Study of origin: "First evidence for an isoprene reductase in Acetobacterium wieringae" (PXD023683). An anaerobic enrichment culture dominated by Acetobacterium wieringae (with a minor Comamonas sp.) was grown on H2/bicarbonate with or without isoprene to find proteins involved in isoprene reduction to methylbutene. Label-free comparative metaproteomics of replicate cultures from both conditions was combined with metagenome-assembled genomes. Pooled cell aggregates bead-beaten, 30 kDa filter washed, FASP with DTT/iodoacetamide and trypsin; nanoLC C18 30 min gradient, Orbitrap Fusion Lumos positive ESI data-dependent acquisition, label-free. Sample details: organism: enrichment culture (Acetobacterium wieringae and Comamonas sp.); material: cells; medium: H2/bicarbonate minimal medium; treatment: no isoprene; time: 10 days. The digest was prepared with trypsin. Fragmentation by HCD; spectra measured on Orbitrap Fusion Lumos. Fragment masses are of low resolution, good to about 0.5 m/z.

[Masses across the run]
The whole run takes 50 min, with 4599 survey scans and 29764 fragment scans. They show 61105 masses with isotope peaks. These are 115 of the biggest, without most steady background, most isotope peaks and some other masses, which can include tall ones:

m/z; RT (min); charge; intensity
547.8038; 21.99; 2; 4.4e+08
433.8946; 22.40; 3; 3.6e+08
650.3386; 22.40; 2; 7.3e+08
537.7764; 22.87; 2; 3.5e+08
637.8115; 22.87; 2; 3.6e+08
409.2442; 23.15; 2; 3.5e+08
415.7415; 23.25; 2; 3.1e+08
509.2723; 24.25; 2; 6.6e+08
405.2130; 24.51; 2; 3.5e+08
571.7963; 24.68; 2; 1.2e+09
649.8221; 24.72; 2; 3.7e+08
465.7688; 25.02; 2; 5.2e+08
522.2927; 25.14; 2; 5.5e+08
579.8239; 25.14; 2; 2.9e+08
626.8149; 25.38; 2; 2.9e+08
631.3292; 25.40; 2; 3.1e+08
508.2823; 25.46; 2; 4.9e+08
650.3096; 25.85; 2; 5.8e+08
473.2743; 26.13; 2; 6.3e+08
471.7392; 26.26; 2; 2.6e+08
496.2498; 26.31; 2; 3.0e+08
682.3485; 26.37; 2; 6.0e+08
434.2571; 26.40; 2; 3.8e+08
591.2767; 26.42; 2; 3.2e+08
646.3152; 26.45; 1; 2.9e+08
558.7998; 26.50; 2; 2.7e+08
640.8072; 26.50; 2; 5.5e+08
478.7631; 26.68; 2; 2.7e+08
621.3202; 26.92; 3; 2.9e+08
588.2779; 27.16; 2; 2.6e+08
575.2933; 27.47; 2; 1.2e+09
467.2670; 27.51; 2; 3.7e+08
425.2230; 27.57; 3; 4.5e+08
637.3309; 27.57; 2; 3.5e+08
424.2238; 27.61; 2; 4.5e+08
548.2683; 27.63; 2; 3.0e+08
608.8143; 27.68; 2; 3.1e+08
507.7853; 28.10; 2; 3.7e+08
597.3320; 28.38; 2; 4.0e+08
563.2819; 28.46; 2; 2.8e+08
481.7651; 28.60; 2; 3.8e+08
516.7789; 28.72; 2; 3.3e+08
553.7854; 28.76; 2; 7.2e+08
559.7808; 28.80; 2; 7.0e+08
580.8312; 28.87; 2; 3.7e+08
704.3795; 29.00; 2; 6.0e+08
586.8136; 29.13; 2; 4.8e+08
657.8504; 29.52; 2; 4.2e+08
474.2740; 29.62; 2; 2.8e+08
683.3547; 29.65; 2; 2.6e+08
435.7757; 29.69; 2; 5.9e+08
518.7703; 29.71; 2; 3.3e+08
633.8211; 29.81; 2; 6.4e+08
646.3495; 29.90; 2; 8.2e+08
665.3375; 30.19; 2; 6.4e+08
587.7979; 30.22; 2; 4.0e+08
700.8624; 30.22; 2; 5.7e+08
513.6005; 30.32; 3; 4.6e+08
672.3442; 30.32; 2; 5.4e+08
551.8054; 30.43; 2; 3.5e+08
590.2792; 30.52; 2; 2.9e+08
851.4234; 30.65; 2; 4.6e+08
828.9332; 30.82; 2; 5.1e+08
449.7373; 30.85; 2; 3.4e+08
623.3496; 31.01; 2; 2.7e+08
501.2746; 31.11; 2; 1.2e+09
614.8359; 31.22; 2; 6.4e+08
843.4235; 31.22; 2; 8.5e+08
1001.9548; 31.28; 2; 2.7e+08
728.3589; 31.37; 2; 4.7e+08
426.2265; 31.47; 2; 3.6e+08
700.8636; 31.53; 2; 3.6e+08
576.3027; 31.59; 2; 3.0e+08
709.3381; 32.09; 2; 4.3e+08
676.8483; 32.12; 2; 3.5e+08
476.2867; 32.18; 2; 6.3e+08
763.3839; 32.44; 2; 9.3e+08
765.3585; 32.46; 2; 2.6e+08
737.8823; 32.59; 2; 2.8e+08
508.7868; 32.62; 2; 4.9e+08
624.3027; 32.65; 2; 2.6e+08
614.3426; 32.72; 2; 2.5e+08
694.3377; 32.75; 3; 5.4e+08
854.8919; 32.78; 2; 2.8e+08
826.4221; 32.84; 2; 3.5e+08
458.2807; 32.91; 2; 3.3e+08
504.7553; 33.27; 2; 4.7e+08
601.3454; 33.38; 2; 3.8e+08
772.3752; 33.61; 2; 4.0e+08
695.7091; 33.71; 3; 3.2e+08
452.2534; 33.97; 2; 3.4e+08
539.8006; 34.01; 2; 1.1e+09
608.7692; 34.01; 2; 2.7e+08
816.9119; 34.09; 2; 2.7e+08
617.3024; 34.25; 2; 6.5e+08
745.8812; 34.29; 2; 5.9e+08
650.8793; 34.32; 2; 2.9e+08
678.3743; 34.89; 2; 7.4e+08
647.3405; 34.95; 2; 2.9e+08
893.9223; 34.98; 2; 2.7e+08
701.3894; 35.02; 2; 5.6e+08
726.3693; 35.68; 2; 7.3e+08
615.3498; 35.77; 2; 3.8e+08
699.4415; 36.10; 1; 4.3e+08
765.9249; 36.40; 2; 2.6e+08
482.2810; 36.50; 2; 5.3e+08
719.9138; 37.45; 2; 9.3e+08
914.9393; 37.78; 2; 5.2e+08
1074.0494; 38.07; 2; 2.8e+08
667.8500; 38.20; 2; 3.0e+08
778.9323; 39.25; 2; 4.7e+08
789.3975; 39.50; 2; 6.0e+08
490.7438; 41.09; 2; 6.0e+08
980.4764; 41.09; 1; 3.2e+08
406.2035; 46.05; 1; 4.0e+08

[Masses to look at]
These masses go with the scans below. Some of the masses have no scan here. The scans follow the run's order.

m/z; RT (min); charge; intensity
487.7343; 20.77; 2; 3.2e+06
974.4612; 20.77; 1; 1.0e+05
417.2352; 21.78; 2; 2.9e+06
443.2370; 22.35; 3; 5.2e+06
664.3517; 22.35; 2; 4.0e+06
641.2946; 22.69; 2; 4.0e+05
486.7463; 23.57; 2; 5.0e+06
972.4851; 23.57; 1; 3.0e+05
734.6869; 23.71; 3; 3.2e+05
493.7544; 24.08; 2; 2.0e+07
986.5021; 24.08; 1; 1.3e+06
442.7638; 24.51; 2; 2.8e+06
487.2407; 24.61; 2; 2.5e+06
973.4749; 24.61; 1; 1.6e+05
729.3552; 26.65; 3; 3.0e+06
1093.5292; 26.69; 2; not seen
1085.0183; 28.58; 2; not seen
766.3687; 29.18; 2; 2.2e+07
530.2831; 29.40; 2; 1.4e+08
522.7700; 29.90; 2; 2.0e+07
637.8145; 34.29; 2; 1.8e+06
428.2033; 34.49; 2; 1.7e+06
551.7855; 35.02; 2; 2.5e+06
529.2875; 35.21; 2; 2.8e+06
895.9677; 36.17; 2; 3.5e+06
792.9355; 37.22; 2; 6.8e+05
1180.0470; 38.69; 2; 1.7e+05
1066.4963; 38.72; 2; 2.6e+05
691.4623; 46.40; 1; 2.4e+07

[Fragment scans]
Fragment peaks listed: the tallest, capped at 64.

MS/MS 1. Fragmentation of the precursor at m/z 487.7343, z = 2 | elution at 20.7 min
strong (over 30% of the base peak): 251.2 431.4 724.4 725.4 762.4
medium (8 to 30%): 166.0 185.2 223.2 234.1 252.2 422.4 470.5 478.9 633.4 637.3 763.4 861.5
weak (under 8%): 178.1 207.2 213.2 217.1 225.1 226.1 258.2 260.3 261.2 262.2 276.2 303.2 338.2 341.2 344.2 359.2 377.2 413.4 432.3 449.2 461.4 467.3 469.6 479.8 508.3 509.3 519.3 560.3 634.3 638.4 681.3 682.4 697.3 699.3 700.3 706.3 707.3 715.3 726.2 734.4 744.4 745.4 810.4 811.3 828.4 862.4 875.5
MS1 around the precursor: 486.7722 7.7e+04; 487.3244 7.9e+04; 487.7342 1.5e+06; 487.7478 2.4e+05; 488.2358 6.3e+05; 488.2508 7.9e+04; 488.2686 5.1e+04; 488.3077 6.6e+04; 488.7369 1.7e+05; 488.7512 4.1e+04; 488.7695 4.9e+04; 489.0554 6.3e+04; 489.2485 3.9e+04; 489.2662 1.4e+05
Sequence: LHSEMTEK
Match probability: 99%
Explained peaks: a(2) 223.2, b(4)++ or b(2)-NH3 234.1, b(2) 251.2, y(2)-H2O 258.2, y(2) 276.2, b(3) 338.2, y(3)-H2O 359.2, y(3) 377.2, y(7)-H2O++ 422.4, y(7)++ 431.4, b(4)-H2O 449.2, b(4) 467.3, parent-H2O++ 478.9, y(4) 508.3, y(4) isotope 509.3, y(5) 637.3, y(5) isotope 638.4, b(6)-H2O 681.3, b(6) 699.3, y(6)-H2O 706.3, y(6) 724.4, y(6) isotope 725.4, b(7)-H2O 810.4, b(7)-H2O isotope 811.3, b(7) 828.4, y(7) 861.5, y(7) isotope 862.4

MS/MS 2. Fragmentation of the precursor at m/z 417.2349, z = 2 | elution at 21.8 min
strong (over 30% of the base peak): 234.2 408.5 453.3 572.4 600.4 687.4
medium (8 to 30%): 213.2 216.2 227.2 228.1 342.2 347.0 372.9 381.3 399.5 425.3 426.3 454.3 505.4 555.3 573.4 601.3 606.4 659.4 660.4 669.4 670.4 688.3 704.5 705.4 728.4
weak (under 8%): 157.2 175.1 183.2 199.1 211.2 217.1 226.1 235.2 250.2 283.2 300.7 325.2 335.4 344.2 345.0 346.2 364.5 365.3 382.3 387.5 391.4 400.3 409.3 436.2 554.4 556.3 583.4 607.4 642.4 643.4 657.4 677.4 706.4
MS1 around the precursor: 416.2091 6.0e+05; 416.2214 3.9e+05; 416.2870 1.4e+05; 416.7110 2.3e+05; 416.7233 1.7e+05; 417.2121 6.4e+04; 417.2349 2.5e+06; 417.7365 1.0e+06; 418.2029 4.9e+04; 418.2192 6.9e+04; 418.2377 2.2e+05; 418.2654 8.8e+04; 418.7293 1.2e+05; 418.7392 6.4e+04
Sequence: RAPQFSK
Match probability: 80%
Explained peaks: b(2)-NH3 211.2, y(2)-H2O 216.2, b(4)++ 227.2, y(2) 234.2, b(3) 325.2, y(3) 381.3, y(3) isotope 382.3, parent-H2O++ 408.5, a(4) 425.3, b(4)-NH3 436.2, b(4) 453.3, b(4) isotope 454.3, b(5)-NH3 583.4, b(5) 600.4, b(5) isotope 601.3, y(5) 606.4, y(5) isotope 607.4, y(6)-H2O or a(6) 659.4, b(6)-H2O 669.4, y(6) 677.4, b(6) 687.4, b(6) isotope 688.3

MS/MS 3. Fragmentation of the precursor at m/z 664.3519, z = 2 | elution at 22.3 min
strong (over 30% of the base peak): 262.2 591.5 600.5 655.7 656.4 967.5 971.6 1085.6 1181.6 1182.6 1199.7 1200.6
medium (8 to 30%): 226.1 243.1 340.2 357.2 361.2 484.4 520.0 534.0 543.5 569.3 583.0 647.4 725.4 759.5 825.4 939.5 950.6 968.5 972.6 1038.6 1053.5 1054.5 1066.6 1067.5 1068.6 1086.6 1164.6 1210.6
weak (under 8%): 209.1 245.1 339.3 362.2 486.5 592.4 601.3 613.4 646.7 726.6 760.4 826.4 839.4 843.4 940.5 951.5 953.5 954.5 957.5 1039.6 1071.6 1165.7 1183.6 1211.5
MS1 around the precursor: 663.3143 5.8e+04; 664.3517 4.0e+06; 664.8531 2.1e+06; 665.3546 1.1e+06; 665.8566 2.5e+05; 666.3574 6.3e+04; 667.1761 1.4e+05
Sequence: KNNPDRLEVDK
Match probability: 99%
Explained peaks: b(2)-NH3 226.1, b(2) 243.1, y(2)-NH3 245.1, y(2) 262.2, b(3)-H2O 339.3, b(3)-NH3 340.2, b(3) 357.2, y(3) 361.2, y(3) isotope 362.2, b(8)++ 484.4, y(8)++ 486.5, b(9)++ 534.0, y(9)++ 543.5, b(5) 569.3, b(10)++ or y(10)-H2O++ 591.5, y(10)++ 600.5, parent-H2O++ 655.7, b(6) 725.4, b(6) isotope 726.6, y(6) 759.5, y(6) isotope 760.4, a(8) 939.5, b(8)-NH3 950.6, b(8)-NH3 isotope 951.5, y(8)-H2O 953.5, y(8)-NH3 954.5, b(8) 967.5, b(8) isotope 968.5, y(8) 971.6, y(8) isotope 972.6, a(9) 1038.6, b(9) 1066.6, y(9) 1085.6, y(9) isotope 1086.6, b(10)-NH3 1164.6, b(10)-NH3 isotope 1165.7, b(10) 1181.6, b(10) isotope 1182.6, y(10) 1199.7, y(10) isotope 1200.6

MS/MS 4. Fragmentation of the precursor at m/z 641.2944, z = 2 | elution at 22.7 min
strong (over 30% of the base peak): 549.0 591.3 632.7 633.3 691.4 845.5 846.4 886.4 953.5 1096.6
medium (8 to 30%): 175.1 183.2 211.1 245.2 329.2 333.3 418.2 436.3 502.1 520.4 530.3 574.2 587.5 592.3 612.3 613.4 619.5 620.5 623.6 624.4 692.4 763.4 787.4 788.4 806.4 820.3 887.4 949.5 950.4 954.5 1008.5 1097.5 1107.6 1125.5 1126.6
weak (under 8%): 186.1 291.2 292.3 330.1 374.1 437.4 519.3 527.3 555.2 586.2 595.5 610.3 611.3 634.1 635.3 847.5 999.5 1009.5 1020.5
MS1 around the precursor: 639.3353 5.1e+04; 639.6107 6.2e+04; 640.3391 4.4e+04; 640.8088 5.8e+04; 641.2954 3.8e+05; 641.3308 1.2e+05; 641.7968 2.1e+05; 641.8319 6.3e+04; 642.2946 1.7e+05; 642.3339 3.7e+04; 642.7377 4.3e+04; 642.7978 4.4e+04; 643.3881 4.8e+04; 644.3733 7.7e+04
Sequence: RGDFDTAGEASR
Match probability: 99%
Explained peaks: y(1) 175.1, a(2) 186.1, y(2)-NH3 245.2, b(3) 329.2, y(3) 333.3, y(5) 519.3, b(5)-NH3 574.2, b(5) 591.3, b(5) isotope 592.3, parent-H2O++ 632.7, y(7) 691.4, b(6) 692.4, b(7) 763.4, y(8) 806.4, b(8) 820.3, b(9) 949.5, b(9) isotope 950.4, y(9) 953.5, y(9) isotope 954.5, b(10) 1020.5, b(11) 1107.6, y(11) 1125.5

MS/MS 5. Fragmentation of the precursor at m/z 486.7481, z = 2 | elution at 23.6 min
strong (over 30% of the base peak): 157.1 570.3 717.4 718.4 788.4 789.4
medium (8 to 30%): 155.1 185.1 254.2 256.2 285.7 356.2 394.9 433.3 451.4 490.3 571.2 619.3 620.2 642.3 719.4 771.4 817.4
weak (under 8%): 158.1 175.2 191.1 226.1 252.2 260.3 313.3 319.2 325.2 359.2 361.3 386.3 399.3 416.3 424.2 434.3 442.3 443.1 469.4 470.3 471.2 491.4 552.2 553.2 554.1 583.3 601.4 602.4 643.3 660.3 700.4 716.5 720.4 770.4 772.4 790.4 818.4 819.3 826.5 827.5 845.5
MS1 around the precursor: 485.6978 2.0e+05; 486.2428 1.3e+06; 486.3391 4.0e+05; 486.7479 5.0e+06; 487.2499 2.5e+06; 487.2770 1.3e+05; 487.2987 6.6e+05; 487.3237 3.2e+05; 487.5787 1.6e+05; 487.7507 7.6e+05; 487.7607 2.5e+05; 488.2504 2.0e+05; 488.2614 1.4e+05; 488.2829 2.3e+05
Sequence: AIAFHNGDK
Match probability: 99%
Explained peaks: a(2) 157.1, b(2) 185.1, b(3) 256.2, y(5)++ 285.7, y(3) 319.2, b(7)++ 356.2, y(6)++ 359.2, y(7)++ 394.9, y(4)-NH3 416.3, y(4) 433.3, y(4) isotope 434.3, y(8)++ 451.4, y(5)-H2O 552.2, y(5)-NH3 553.2, y(5) 570.3, y(5) isotope 571.2, y(6)-NH3 700.4, y(6) 717.4, y(7)-H2O 770.4, y(7)-NH3 771.4, y(7)-NH3 isotope 772.4, y(7) 788.4, y(7) isotope 789.4, b(8) 826.5

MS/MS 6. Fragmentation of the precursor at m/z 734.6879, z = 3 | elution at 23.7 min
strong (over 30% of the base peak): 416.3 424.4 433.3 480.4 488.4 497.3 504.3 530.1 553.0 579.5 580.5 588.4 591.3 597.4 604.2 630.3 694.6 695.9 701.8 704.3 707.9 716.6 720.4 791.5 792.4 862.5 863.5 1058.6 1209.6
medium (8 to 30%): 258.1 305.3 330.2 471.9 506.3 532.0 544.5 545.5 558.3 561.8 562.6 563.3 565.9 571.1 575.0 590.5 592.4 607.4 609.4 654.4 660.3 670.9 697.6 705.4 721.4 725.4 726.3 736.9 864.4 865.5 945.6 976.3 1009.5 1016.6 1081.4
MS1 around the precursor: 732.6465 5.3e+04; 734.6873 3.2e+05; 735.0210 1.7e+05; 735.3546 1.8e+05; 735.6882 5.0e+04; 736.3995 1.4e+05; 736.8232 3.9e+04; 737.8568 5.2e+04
Sequence: QKDHVEQQEAM[+15.9949]ASLSAQASK
Match probability: 99%
Explained peaks: y(3) 305.3, y(4) 433.3, b(8)++ 497.3, y(5) 504.3, b(9)++ 561.8, y(6) 591.3, y(6) isotope 592.4, b(10)++ 597.4, y(13)-H2O++ 660.3, b(11)++ 670.9, b(12)-H2O++ 697.6, y(7) 704.3, y(7) isotope 705.4, y(8) 791.5, y(9) 862.5, y(9) isotope 863.5, y(10) 1009.5, y(12) 1209.6

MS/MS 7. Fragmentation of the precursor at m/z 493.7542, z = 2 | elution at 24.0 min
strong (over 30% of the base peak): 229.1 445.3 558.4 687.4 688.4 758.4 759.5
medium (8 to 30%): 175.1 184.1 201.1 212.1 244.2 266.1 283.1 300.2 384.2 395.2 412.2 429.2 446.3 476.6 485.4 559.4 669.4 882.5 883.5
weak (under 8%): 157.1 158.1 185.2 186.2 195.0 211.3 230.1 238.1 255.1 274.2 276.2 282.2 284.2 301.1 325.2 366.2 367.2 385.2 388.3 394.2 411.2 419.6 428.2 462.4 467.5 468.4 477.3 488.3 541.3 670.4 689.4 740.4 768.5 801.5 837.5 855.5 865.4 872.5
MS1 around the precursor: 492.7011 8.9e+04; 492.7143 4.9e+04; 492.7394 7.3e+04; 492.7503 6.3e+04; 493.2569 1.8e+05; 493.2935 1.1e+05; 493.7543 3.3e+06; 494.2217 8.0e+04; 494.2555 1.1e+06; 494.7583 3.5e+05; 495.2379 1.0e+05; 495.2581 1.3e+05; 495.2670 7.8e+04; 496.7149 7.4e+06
Sequence: NNAEIGNVR
Match probability: 99%
Explained peaks: y(1)-H2O 157.1, y(1)-NH3 158.1, y(1) 175.1, a(2) 201.1, b(2)-H2O 211.3, b(2)-NH3 212.1, b(2) 229.1, y(2) 274.2, b(3)-H2O 282.2, b(3)-NH3 283.1, b(3) 300.2, y(3) 388.3, b(4)-H2O 411.2, b(4)-NH3 412.2, y(4)-NH3 428.2, b(4) 429.2, y(4) 445.3, y(4) isotope 446.3, y(5)-NH3 541.3, y(5) 558.4, y(5) isotope 559.4, y(6)-H2O 669.4, y(6) 687.4, y(6) isotope 688.4, y(7)-H2O 740.4, y(7) 758.4, y(7) isotope 759.5, y(8)-NH3 855.5, y(8) 872.5

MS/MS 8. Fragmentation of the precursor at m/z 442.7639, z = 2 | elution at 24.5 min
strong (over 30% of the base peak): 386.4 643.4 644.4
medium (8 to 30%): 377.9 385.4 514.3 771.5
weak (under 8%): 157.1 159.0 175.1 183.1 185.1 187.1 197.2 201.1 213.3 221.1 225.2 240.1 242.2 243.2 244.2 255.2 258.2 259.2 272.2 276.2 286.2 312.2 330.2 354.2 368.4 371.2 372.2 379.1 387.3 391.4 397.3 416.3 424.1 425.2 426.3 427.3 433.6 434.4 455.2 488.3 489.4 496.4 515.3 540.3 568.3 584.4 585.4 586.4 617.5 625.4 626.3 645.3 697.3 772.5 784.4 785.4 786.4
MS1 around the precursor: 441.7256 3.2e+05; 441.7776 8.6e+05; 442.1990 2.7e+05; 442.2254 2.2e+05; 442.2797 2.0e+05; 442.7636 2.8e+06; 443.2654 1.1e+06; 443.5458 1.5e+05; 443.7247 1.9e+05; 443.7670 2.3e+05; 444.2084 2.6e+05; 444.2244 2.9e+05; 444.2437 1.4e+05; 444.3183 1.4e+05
Sequence: LKEEIPR
Match probability: 99%
Explained peaks: y(1) 175.1, b(2)-NH3 225.2, b(2) 242.2, y(2)-NH3 255.2, y(2) 272.2, b(3) 371.2, y(3) 385.4, y(6)++ 386.4, y(4) 514.3, y(4) isotope 515.3, a(5) 585.4, y(5)-H2O 625.4, y(5) 643.4, y(5) isotope 644.4, y(6) 771.5, y(6) isotope 772.5

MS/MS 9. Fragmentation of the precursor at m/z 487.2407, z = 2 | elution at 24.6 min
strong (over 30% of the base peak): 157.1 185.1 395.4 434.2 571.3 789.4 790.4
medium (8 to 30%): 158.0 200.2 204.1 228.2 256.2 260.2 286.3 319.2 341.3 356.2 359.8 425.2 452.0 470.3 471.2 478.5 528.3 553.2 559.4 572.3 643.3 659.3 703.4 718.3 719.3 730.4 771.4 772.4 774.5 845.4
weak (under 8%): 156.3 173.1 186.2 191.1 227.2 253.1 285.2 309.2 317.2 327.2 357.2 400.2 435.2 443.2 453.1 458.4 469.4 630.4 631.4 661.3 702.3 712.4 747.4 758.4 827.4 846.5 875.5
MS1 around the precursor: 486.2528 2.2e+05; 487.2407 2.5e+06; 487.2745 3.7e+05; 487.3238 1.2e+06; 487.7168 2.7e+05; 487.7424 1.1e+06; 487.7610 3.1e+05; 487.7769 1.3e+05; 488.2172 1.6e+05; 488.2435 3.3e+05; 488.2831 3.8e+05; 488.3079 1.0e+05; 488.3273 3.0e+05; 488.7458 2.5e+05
Relative to scan 5, this peptide measures about 0.99 Da heavier. The peaks in common include that scan's b(2), b(3) and y(3).
Sequence: AIAFHN[+0.9840]GDK
Match probability: 99%
Explained peaks: a(2) 157.1, b(2) 185.1, a(3) 228.2, b(3) 256.2, y(5)++ 286.3, y(3) 319.2, y(6)++ 359.8, y(7)++ 395.4, y(4) 434.2, y(4) isotope 435.2, y(8)++ 452.0, parent-H2O++ 478.5, y(5)-H2O 553.2, y(5) 571.3, y(5) isotope 572.3, b(7) 712.4, y(6) 718.3, y(6) isotope 719.3, y(7)-H2O 771.4, y(7) 789.4, y(7) isotope 790.4, b(8) 827.4

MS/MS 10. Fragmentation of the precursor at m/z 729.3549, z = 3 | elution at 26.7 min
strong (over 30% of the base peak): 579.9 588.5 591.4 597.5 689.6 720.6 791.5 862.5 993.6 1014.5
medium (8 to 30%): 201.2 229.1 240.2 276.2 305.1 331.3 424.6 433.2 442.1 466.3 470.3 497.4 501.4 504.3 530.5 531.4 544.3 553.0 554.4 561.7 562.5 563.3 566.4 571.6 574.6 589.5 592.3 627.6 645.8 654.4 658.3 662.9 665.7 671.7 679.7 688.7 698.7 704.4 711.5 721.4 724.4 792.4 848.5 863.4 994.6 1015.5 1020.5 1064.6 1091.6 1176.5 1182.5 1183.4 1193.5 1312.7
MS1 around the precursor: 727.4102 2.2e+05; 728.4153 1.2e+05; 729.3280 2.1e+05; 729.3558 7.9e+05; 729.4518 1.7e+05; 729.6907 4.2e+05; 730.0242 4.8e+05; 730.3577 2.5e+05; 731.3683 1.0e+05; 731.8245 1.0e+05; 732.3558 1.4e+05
Against scan 6, this peptide measures about 16.00 Da lighter. Shared peaks include scan 6's y(3), y(5), y(6), y(7), y(8) and y(9). Shifted by that mass, divided by the ion's charge: scan 6's b(11)++ to 662.9.
Sequence: QKDHVEQQEAMASLSAQASK
Match probability: 99%
Explained peaks: b(2)-NH3 240.2, y(3) 305.1, y(4) or b(7)++ 433.2, b(12)+++ 466.3, y(10)++ or b(8)++ 497.4, y(5) 504.3, b(10)-H2O++ or y(12)-H2O++ 588.5, y(6) 591.4, y(6) isotope 592.3, y(12)++ or b(10)++ 597.5, b(11)++ 662.9, b(12)-H2O++ 689.6, b(12)++ 698.7, y(7) 704.4, y(8) 791.5, y(8) isotope 792.4, b(7)-NH3 848.5, y(9) 862.5, y(9) isotope 863.4, y(10) or b(8) 993.6, b(19)++ or y(19)-H2O++ 1020.5, y(11) 1064.6, y(12) or b(10) 1193.5

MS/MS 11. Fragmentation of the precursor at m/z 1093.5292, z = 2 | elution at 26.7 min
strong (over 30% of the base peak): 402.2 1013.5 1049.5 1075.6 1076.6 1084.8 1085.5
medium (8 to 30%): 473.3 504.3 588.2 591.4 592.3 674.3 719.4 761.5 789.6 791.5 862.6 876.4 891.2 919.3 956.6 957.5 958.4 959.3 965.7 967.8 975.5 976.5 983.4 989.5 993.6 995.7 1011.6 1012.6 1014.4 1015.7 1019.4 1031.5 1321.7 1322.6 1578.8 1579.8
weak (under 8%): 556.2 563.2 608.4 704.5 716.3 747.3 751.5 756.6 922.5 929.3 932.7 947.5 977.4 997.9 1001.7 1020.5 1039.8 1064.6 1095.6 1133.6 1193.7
Same neutral mass as scan 10, in a different charge state and at about the same time. Recurring here: scan 10's y(5), y(7), y(8), y(9) and y(11).
Sequence: QKDHVEQQEAMASLSAQASK
Match probability: 99%
Explained peaks: y(5) 504.3, y(6) or b(5)-NH3 591.4, b(5) 608.4, y(7) 704.5, b(6)-H2O 719.4, y(8) 791.5, y(9) 862.6, y(18)-H2O++ 956.6, y(18)++ or a(8) 965.7, b(8)-H2O 975.5, b(8) or y(10) 993.6, y(11) 1064.6, parent-H2O++ 1084.8, parent-NH3++ 1085.5, y(13) 1321.7, y(13) isotope 1322.6, y(15) 1578.8, y(15) isotope 1579.8

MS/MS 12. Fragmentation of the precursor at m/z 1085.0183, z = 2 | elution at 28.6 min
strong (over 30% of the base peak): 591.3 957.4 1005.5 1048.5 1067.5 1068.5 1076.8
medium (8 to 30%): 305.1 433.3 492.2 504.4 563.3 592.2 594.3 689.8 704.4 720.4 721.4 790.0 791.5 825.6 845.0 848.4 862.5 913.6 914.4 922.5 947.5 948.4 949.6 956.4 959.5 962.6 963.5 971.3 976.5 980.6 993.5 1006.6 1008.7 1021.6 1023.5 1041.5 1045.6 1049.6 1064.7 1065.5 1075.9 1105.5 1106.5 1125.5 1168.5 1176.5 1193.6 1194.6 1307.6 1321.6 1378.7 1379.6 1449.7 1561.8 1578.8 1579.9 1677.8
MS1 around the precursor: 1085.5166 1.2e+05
Relative to scan 10, this peptide measures about 17.02 Da lighter. Shared peaks include scan 10's y(3), y(5), y(7), y(8), y(9) and y(11). Moved by the same mass, divided by the ion's charge: that scan's b(12)++ to 689.8.
Sequence: [-17.0265]-QKDHVEQQEAMASLSAQASK
Match probability: 99%
Explained peaks: y(3) 305.1, y(4) 433.3, b(4) 492.2, y(5) 504.4, a(5) 563.3, b(5) or y(6) 591.3, b(12)++ 689.8, y(7) 704.4, b(6) 720.4, y(15)++ or b(14)++ 790.0, y(8) 791.5, b(7) 848.4, y(9) 862.5, b(8)-NH3 959.5, b(8) 976.5, y(10) 993.5, y(11) 1064.7, b(9) 1105.5, b(10) 1176.5, y(12) 1193.6, b(11) 1307.6, y(13) 1321.6, b(12) 1378.7, b(12) isotope 1379.6, y(14) 1449.7, y(15) or b(14) 1578.8, y(16) 1677.8

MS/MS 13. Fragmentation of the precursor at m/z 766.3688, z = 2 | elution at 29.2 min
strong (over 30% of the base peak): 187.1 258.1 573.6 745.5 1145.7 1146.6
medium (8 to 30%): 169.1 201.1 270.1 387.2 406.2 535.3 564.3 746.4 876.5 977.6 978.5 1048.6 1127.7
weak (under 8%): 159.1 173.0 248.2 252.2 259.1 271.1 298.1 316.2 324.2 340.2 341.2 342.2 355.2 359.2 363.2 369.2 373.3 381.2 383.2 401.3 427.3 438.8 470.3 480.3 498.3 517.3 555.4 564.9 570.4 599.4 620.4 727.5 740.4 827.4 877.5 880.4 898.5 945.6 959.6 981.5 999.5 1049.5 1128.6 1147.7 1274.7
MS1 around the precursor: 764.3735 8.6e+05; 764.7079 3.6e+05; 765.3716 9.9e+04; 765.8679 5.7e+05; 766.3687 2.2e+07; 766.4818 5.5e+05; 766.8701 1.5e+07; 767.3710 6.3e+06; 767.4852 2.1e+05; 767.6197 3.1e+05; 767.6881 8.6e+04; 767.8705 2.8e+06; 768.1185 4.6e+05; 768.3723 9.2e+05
Sequence: GEAEPATMPIESATK
Match probability: 99%
Explained peaks: a(2) 159.1, b(2)-H2O 169.1, b(2) 187.1, y(2) 248.2, b(3) 258.1, a(4) 359.2, b(4)-H2O 369.2, y(7)++ 373.3, b(4) 387.2, y(4) 406.2, y(8)++ 438.8, y(5)-H2O 517.3, y(5) 535.3, b(6) 555.4, y(11)-H2O++ 564.3, y(11)++ 573.6, y(7)-H2O 727.5, y(7) 745.5, y(7) isotope 746.4, y(8) 876.5, y(8) isotope 877.5, y(9)-H2O 959.6, y(9) 977.6, y(9) isotope 978.5, y(10) 1048.6, y(10) isotope 1049.5, y(11)-H2O 1127.7, y(11) 1145.7, y(11) isotope 1146.6, y(12) 1274.7

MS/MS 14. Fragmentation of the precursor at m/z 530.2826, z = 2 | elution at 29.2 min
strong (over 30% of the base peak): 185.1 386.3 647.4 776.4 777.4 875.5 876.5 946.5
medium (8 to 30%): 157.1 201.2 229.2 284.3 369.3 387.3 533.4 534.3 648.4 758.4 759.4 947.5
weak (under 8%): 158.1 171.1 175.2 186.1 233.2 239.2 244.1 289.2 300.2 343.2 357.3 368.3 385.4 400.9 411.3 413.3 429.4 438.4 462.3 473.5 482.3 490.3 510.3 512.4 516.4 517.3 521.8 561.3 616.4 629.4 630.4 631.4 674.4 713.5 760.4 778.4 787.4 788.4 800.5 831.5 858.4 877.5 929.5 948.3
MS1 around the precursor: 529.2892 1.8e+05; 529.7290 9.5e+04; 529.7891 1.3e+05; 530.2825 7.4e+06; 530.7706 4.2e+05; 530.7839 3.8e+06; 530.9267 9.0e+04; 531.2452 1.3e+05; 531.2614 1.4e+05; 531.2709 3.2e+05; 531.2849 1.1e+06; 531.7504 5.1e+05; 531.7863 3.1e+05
Sequence: LAVENFPNR
Match probability: 65%
Competing matches: IAVENFPNR, probability 30%
I/L variants: identical fragment masses.
Explained peaks (best match): a(2) or y(1)-H2O 157.1, y(1) 175.2, b(2) 185.1, b(3) 284.3, y(2) 289.2, y(3)-H2O 368.3, y(3)-NH3 369.3, y(3) 386.3, y(3) isotope 387.3, b(4) 413.3, b(5)-NH3 510.3, y(4)-NH3 516.4, y(4) 533.4, y(4) isotope 534.3, y(5)-NH3 630.4, y(5)-NH3 isotope 631.4, y(5) 647.4, y(5) isotope 648.4, b(6) 674.4, y(6)-H2O 758.4, y(6)-NH3 759.4, y(6)-NH3 isotope 760.4, y(6) 776.4, y(6) isotope 777.4, y(7)-NH3 858.4, y(7) 875.5, y(7) isotope 876.5, y(8)-NH3 929.5, y(8) 946.5, y(8) isotope 947.5

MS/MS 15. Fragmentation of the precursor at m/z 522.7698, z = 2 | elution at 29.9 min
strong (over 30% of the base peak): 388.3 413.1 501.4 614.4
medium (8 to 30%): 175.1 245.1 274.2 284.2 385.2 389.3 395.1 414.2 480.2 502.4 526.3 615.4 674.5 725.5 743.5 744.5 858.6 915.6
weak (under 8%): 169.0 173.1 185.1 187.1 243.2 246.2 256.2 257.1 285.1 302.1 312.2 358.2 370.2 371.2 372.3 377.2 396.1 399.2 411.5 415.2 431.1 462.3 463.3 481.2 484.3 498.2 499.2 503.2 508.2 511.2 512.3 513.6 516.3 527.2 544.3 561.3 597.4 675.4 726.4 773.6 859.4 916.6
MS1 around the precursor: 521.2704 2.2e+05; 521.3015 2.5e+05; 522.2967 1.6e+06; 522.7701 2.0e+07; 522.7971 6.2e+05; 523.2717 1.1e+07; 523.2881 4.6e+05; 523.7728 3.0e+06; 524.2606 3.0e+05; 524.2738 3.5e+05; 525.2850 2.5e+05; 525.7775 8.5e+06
Sequence: EGDELINVR
Match probability: 99%
Explained peaks: b(2)-H2O 169.0, y(1) 175.1, b(2) 187.1, y(2)-H2O 256.2, a(3) or y(2) 274.2, b(3)-H2O 284.2, b(3) 302.1, y(3)-NH3 371.2, y(3) 388.3, y(3) isotope 389.3, b(4)-H2O 413.1, b(4)-H2O isotope 414.2, b(4) 431.1, y(4)-NH3 484.3, y(4) 501.4, y(4) isotope 502.4, a(5) 516.3, b(5)-H2O 526.3, b(5)-H2O isotope 527.2, b(5) 544.3, y(5) 614.4, y(5) isotope 615.4, y(6)-H2O 725.5, y(6) 743.5, y(6) isotope 744.5, y(7) 858.6, y(7) isotope 859.4, y(8) 915.6, y(8) isotope 916.6

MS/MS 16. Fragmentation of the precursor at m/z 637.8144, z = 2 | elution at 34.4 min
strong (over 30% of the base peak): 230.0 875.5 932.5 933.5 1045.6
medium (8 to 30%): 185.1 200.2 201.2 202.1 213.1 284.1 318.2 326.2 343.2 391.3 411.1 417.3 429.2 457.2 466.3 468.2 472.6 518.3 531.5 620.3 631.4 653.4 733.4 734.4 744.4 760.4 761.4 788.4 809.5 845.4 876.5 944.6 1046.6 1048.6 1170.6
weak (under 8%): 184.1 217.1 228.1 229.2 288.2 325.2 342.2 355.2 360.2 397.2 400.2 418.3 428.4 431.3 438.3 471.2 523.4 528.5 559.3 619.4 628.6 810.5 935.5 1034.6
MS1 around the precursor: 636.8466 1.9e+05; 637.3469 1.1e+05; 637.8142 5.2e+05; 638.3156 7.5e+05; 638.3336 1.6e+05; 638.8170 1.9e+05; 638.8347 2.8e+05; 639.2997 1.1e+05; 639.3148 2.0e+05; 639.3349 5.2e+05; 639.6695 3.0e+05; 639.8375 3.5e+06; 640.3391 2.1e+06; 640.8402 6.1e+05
Sequence: NDLGDELTELR
Match probability: 99%
Explained peaks: a(2) 202.1, b(2)-NH3 213.1, b(2) 230.0, y(2) 288.2, b(3)-H2O 325.2, b(3)-NH3 326.2, b(3) 343.2, y(3) 417.3, y(7)++ 438.3, y(4) 518.3, y(9)++ 523.4, y(5) 631.4, y(6) 760.4, y(6) isotope 761.4, y(7) 875.5, y(7) isotope 876.5, y(8) 932.5, y(8) isotope 933.5, y(9) 1045.6, y(9) isotope 1046.6

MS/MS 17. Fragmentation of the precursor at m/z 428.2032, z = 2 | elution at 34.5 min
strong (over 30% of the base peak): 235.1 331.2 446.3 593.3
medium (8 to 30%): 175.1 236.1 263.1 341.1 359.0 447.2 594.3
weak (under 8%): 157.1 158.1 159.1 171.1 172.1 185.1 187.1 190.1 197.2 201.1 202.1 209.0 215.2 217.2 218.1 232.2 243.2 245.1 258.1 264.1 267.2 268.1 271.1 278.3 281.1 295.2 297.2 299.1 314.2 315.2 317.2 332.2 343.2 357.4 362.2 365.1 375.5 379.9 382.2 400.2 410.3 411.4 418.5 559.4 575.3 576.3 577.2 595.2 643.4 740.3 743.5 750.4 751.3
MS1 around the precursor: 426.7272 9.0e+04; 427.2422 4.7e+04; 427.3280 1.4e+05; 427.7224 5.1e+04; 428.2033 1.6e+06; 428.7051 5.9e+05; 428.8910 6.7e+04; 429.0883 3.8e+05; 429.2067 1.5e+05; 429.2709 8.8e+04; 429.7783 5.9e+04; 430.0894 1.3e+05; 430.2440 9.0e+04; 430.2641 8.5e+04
Sequence: DFFDVGR
Match probability: 99%
Explained peaks: y(1)-NH3 158.1, y(1) 175.1, y(2) 232.2, a(2) 235.1, b(2)-H2O 245.1, b(2) 263.1, y(5)++ 297.2, y(3)-NH3 314.2, y(3) 331.2, a(3) 382.2, b(3) 410.3, b(3) isotope 411.4, y(4) 446.3, y(4) isotope 447.2, y(5)-NH3 576.3, y(5)-NH3 isotope 577.2, y(5) 593.3, y(5) isotope 594.3, y(6) 740.3

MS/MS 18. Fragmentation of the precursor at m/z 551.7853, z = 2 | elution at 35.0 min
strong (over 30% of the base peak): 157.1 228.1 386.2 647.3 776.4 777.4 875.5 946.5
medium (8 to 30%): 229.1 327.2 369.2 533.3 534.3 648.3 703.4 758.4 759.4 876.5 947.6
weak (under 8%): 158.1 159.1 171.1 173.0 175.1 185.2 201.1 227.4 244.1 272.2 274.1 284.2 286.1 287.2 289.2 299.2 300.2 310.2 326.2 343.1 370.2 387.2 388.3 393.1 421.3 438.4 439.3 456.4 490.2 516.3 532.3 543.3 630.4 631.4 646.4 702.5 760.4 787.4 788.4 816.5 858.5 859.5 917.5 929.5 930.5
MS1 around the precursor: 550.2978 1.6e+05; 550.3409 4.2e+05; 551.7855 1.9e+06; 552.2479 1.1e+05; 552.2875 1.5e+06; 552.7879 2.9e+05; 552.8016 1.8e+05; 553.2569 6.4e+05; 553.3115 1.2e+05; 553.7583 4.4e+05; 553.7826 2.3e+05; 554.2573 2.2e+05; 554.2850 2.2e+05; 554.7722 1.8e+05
Sequence: [+43.0058]-LAVENFPNR
Match probability: 75%
Competing matches: [+43.0058]-IAVENFPNR, probability 5%
I/L variants: identical fragment masses.
Explained peaks (best match): b(1) 157.1, y(1) 175.1, b(2) 228.1, y(2)-NH3 272.2, y(2) 289.2, a(3) 299.2, b(3) 327.2, y(3)-NH3 369.2, y(3)-NH3 isotope 370.2, y(3) 386.2, y(3) isotope 387.2, y(4)-NH3 516.3, y(4) 533.3, y(4) isotope 534.3, y(5)-NH3 630.4, y(5)-NH3 isotope 631.4, y(5) 647.3, y(5) isotope 648.3, y(6)-H2O 758.4, y(6)-NH3 759.4, y(6)-NH3 isotope 760.4, y(6) 776.4, y(6) isotope 777.4, y(7)-NH3 858.5, y(7)-NH3 isotope 859.5, y(7) 875.5, y(7) isotope 876.5, y(8)-NH3 929.5, y(8)-NH3 isotope 930.5, y(8) 946.5, y(8) isotope 947.6

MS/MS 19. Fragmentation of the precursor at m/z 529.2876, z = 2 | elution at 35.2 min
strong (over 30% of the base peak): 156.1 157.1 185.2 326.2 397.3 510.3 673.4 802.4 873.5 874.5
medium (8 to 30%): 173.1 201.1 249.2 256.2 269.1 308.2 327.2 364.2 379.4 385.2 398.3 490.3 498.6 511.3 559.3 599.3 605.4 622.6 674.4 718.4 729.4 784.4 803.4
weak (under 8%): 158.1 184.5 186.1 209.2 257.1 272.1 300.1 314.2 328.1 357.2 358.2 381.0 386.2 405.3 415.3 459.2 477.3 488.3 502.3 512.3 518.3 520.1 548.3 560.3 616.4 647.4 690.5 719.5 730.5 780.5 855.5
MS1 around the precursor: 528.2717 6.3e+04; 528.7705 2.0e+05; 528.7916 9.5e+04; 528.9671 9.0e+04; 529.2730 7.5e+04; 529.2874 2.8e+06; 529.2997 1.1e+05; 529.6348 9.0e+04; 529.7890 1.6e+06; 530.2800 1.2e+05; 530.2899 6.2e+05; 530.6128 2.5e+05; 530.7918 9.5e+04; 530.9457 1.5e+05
Sequence: ALAEYIAGLH
Match probability: 99%
Explained peaks: y(1) 156.1, a(2) 157.1, b(2) 185.2, b(3) 256.2, y(2) 269.1, y(3)-H2O 308.2, y(3) 326.2, a(4) 357.2, b(4) 385.2, b(4) isotope 386.2, y(4) 397.3, y(4) isotope 398.3, y(5) 510.3, b(5) 548.3, y(6) 673.4, y(6) isotope 674.4, y(7)-H2O 784.4, y(7) 802.4, y(7) isotope 803.4, y(8)-H2O 855.5, y(8) 873.5, y(8) isotope 874.5

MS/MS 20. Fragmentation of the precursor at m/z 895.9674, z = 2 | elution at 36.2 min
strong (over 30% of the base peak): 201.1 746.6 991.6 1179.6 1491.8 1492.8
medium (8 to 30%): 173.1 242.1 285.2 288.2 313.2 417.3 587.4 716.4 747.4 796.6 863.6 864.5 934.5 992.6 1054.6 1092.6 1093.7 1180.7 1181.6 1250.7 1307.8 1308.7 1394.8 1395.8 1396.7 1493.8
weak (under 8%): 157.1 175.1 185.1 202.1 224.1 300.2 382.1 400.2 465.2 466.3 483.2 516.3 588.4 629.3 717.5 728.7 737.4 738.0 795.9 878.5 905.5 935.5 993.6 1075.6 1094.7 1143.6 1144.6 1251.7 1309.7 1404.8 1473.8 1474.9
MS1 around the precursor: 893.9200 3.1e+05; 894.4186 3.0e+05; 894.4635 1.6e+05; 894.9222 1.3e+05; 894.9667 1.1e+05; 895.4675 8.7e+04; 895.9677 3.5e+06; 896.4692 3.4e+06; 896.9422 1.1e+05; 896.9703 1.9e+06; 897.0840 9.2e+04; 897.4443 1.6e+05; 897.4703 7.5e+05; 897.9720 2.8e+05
Sequence: SIVPSGASTGAFEAVELR
Match probability: 99%
Explained peaks: y(1)-H2O 157.1, a(2) 173.1, y(1) 175.1, b(2) 201.1, y(2) 288.2, b(3) 300.2, y(3)-NH3 400.2, y(3) 417.3, y(4) 516.3, y(5) 587.4, y(5) isotope 588.4, y(6) 716.4, y(6) isotope 717.5, y(15)-H2O++ 737.4, y(15)++ 746.6, y(16)++ 795.9, y(7) 863.6, y(7) isotope 864.5, y(8) 934.5, y(8) isotope 935.5, y(9) 991.6, y(9) isotope 992.6, y(10) 1092.6, y(10) isotope 1093.7, y(11) 1179.6, y(11) isotope 1180.7, y(12) 1250.7, y(12) isotope 1251.7, y(13) 1307.8, y(13) isotope 1308.7, y(14) 1394.8, y(14) isotope 1395.8, y(15)-H2O 1473.8, y(15)-H2O isotope 1474.9, y(15) 1491.8, y(15) isotope 1492.8

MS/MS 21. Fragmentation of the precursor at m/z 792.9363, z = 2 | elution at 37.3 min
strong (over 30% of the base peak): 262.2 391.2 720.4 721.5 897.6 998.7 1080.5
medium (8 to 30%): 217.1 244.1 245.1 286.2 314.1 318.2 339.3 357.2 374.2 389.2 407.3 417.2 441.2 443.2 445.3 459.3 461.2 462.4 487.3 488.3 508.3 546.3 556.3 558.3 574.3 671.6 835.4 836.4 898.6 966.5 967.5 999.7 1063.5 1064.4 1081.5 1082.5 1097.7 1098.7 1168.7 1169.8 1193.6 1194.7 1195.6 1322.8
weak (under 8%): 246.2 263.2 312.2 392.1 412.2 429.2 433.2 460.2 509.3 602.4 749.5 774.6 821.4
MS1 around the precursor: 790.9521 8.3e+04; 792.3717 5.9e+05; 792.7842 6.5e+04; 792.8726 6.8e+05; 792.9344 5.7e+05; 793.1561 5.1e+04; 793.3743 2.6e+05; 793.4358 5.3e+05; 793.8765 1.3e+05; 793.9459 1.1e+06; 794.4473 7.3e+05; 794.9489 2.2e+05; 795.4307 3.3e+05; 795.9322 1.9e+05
Sequence: VADMAVTPELIQGIK
Match probability: 99%
Explained peaks: b(3) 286.2, a(4) 389.2, b(4) 417.2, y(4) 445.3, b(5) 488.3, y(5) 558.3, y(6) 671.6, y(8) 897.6, y(8) isotope 898.6, y(9) 998.7, y(9) isotope 999.7, y(10) 1097.7, y(10) isotope 1098.7, y(11) 1168.7, y(11) isotope 1169.8

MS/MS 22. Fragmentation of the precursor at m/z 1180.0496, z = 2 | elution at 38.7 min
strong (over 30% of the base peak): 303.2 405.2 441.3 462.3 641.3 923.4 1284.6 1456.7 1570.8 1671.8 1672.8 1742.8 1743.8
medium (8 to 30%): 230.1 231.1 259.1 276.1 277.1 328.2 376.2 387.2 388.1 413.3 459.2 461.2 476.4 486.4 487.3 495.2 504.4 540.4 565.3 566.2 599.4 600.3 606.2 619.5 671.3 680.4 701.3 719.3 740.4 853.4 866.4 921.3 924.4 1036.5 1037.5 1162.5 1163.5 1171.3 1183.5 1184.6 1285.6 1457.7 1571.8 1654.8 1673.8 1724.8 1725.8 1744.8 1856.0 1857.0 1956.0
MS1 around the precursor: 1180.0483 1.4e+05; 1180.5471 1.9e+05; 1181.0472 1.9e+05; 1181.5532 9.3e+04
Sequence: QFEVLATNGDTFLGGEDFDQR
Match probability: 99%
Explained peaks: b(2)-NH3 259.1, b(2) 276.1, y(2) 303.2, b(3)-H2O 387.2, b(3)-NH3 388.1, b(3) 405.2, a(4) 476.4, b(4)-H2O 486.4, b(4)-NH3 487.3, b(4) 504.4, y(4) 565.3, b(5)-H2O 599.4, b(5)-NH3 600.3, b(6)-NH3 671.3, y(5) 680.4, y(7) 866.4, y(8) 923.4, y(8) isotope 924.4, y(9) 1036.5, y(9) isotope 1037.5, parent-H2O++ 1171.3, y(10) 1183.5, y(10) isotope 1184.6, y(11) 1284.6, y(11) isotope 1285.6, y(13) 1456.7, y(13) isotope 1457.7, y(14) 1570.8, y(14) isotope 1571.8, y(15)-NH3 1654.8, y(15) 1671.8, y(15) isotope 1672.8, y(16)-H2O 1724.8, y(16) 1742.8, y(16) isotope 1743.8, y(17) 1856.0, y(17) isotope 1857.0

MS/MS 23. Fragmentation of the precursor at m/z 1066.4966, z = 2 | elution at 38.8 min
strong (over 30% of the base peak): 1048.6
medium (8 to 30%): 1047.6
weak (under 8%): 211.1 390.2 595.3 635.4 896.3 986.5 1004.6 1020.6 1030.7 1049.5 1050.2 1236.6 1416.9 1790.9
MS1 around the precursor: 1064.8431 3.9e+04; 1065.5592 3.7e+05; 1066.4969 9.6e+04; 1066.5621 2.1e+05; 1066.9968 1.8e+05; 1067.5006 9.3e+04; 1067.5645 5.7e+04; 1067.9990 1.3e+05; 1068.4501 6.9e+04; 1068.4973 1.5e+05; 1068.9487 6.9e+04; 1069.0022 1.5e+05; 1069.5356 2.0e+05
Sequence: IPMPEDNVFDDVEQLNEK
Match probability: 60%
Explained peaks: b(2) 211.1, y(3) 390.2, y(10) 1236.6, y(15) 1790.9

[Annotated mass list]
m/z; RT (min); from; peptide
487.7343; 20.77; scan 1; LHSEMTEK
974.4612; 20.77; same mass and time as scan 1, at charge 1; LHSEMTEK
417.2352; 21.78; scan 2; RAPQFSK (uncertain)
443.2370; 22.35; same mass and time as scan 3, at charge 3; KNNPDRLEVDK
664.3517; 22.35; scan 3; KNNPDRLEVDK
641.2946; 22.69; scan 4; RGDFDTAGEASR
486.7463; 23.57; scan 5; AIAFHNGDK
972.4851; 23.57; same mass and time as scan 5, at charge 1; AIAFHNGDK
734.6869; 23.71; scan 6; QKDHVEQQEAM[+15.9949]ASLSAQASK
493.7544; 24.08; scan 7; NNAEIGNVR
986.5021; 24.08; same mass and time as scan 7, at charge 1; NNAEIGNVR
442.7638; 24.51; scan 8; LKEEIPR
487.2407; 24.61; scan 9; AIAFHN[+0.9840]GDK
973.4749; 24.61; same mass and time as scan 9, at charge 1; AIAFHN[+0.9840]GDK
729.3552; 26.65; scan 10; QKDHVEQQEAMASLSAQASK
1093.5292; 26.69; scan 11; QKDHVEQQEAMASLSAQASK
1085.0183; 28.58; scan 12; [-17.0265]-QKDHVEQQEAMASLSAQASK
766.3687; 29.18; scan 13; GEAEPATMPIESATK
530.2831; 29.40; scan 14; LAVENFPNR (I or L uncertain)
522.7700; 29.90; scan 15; EGDELINVR
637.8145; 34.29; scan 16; NDLGDELTELR
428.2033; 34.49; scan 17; DFFDVGR
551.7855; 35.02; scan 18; [+43.0058]-LAVENFPNR (I or L uncertain)
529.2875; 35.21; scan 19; ALAEYIAGLH
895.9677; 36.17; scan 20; SIVPSGASTGAFEAVELR
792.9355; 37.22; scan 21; VADMAVTPELIQGIK
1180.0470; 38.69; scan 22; QFEVLATNGDTFLGGEDFDQR
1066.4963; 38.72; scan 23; IPMPEDNVFDDVEQLNEK (uncertain)
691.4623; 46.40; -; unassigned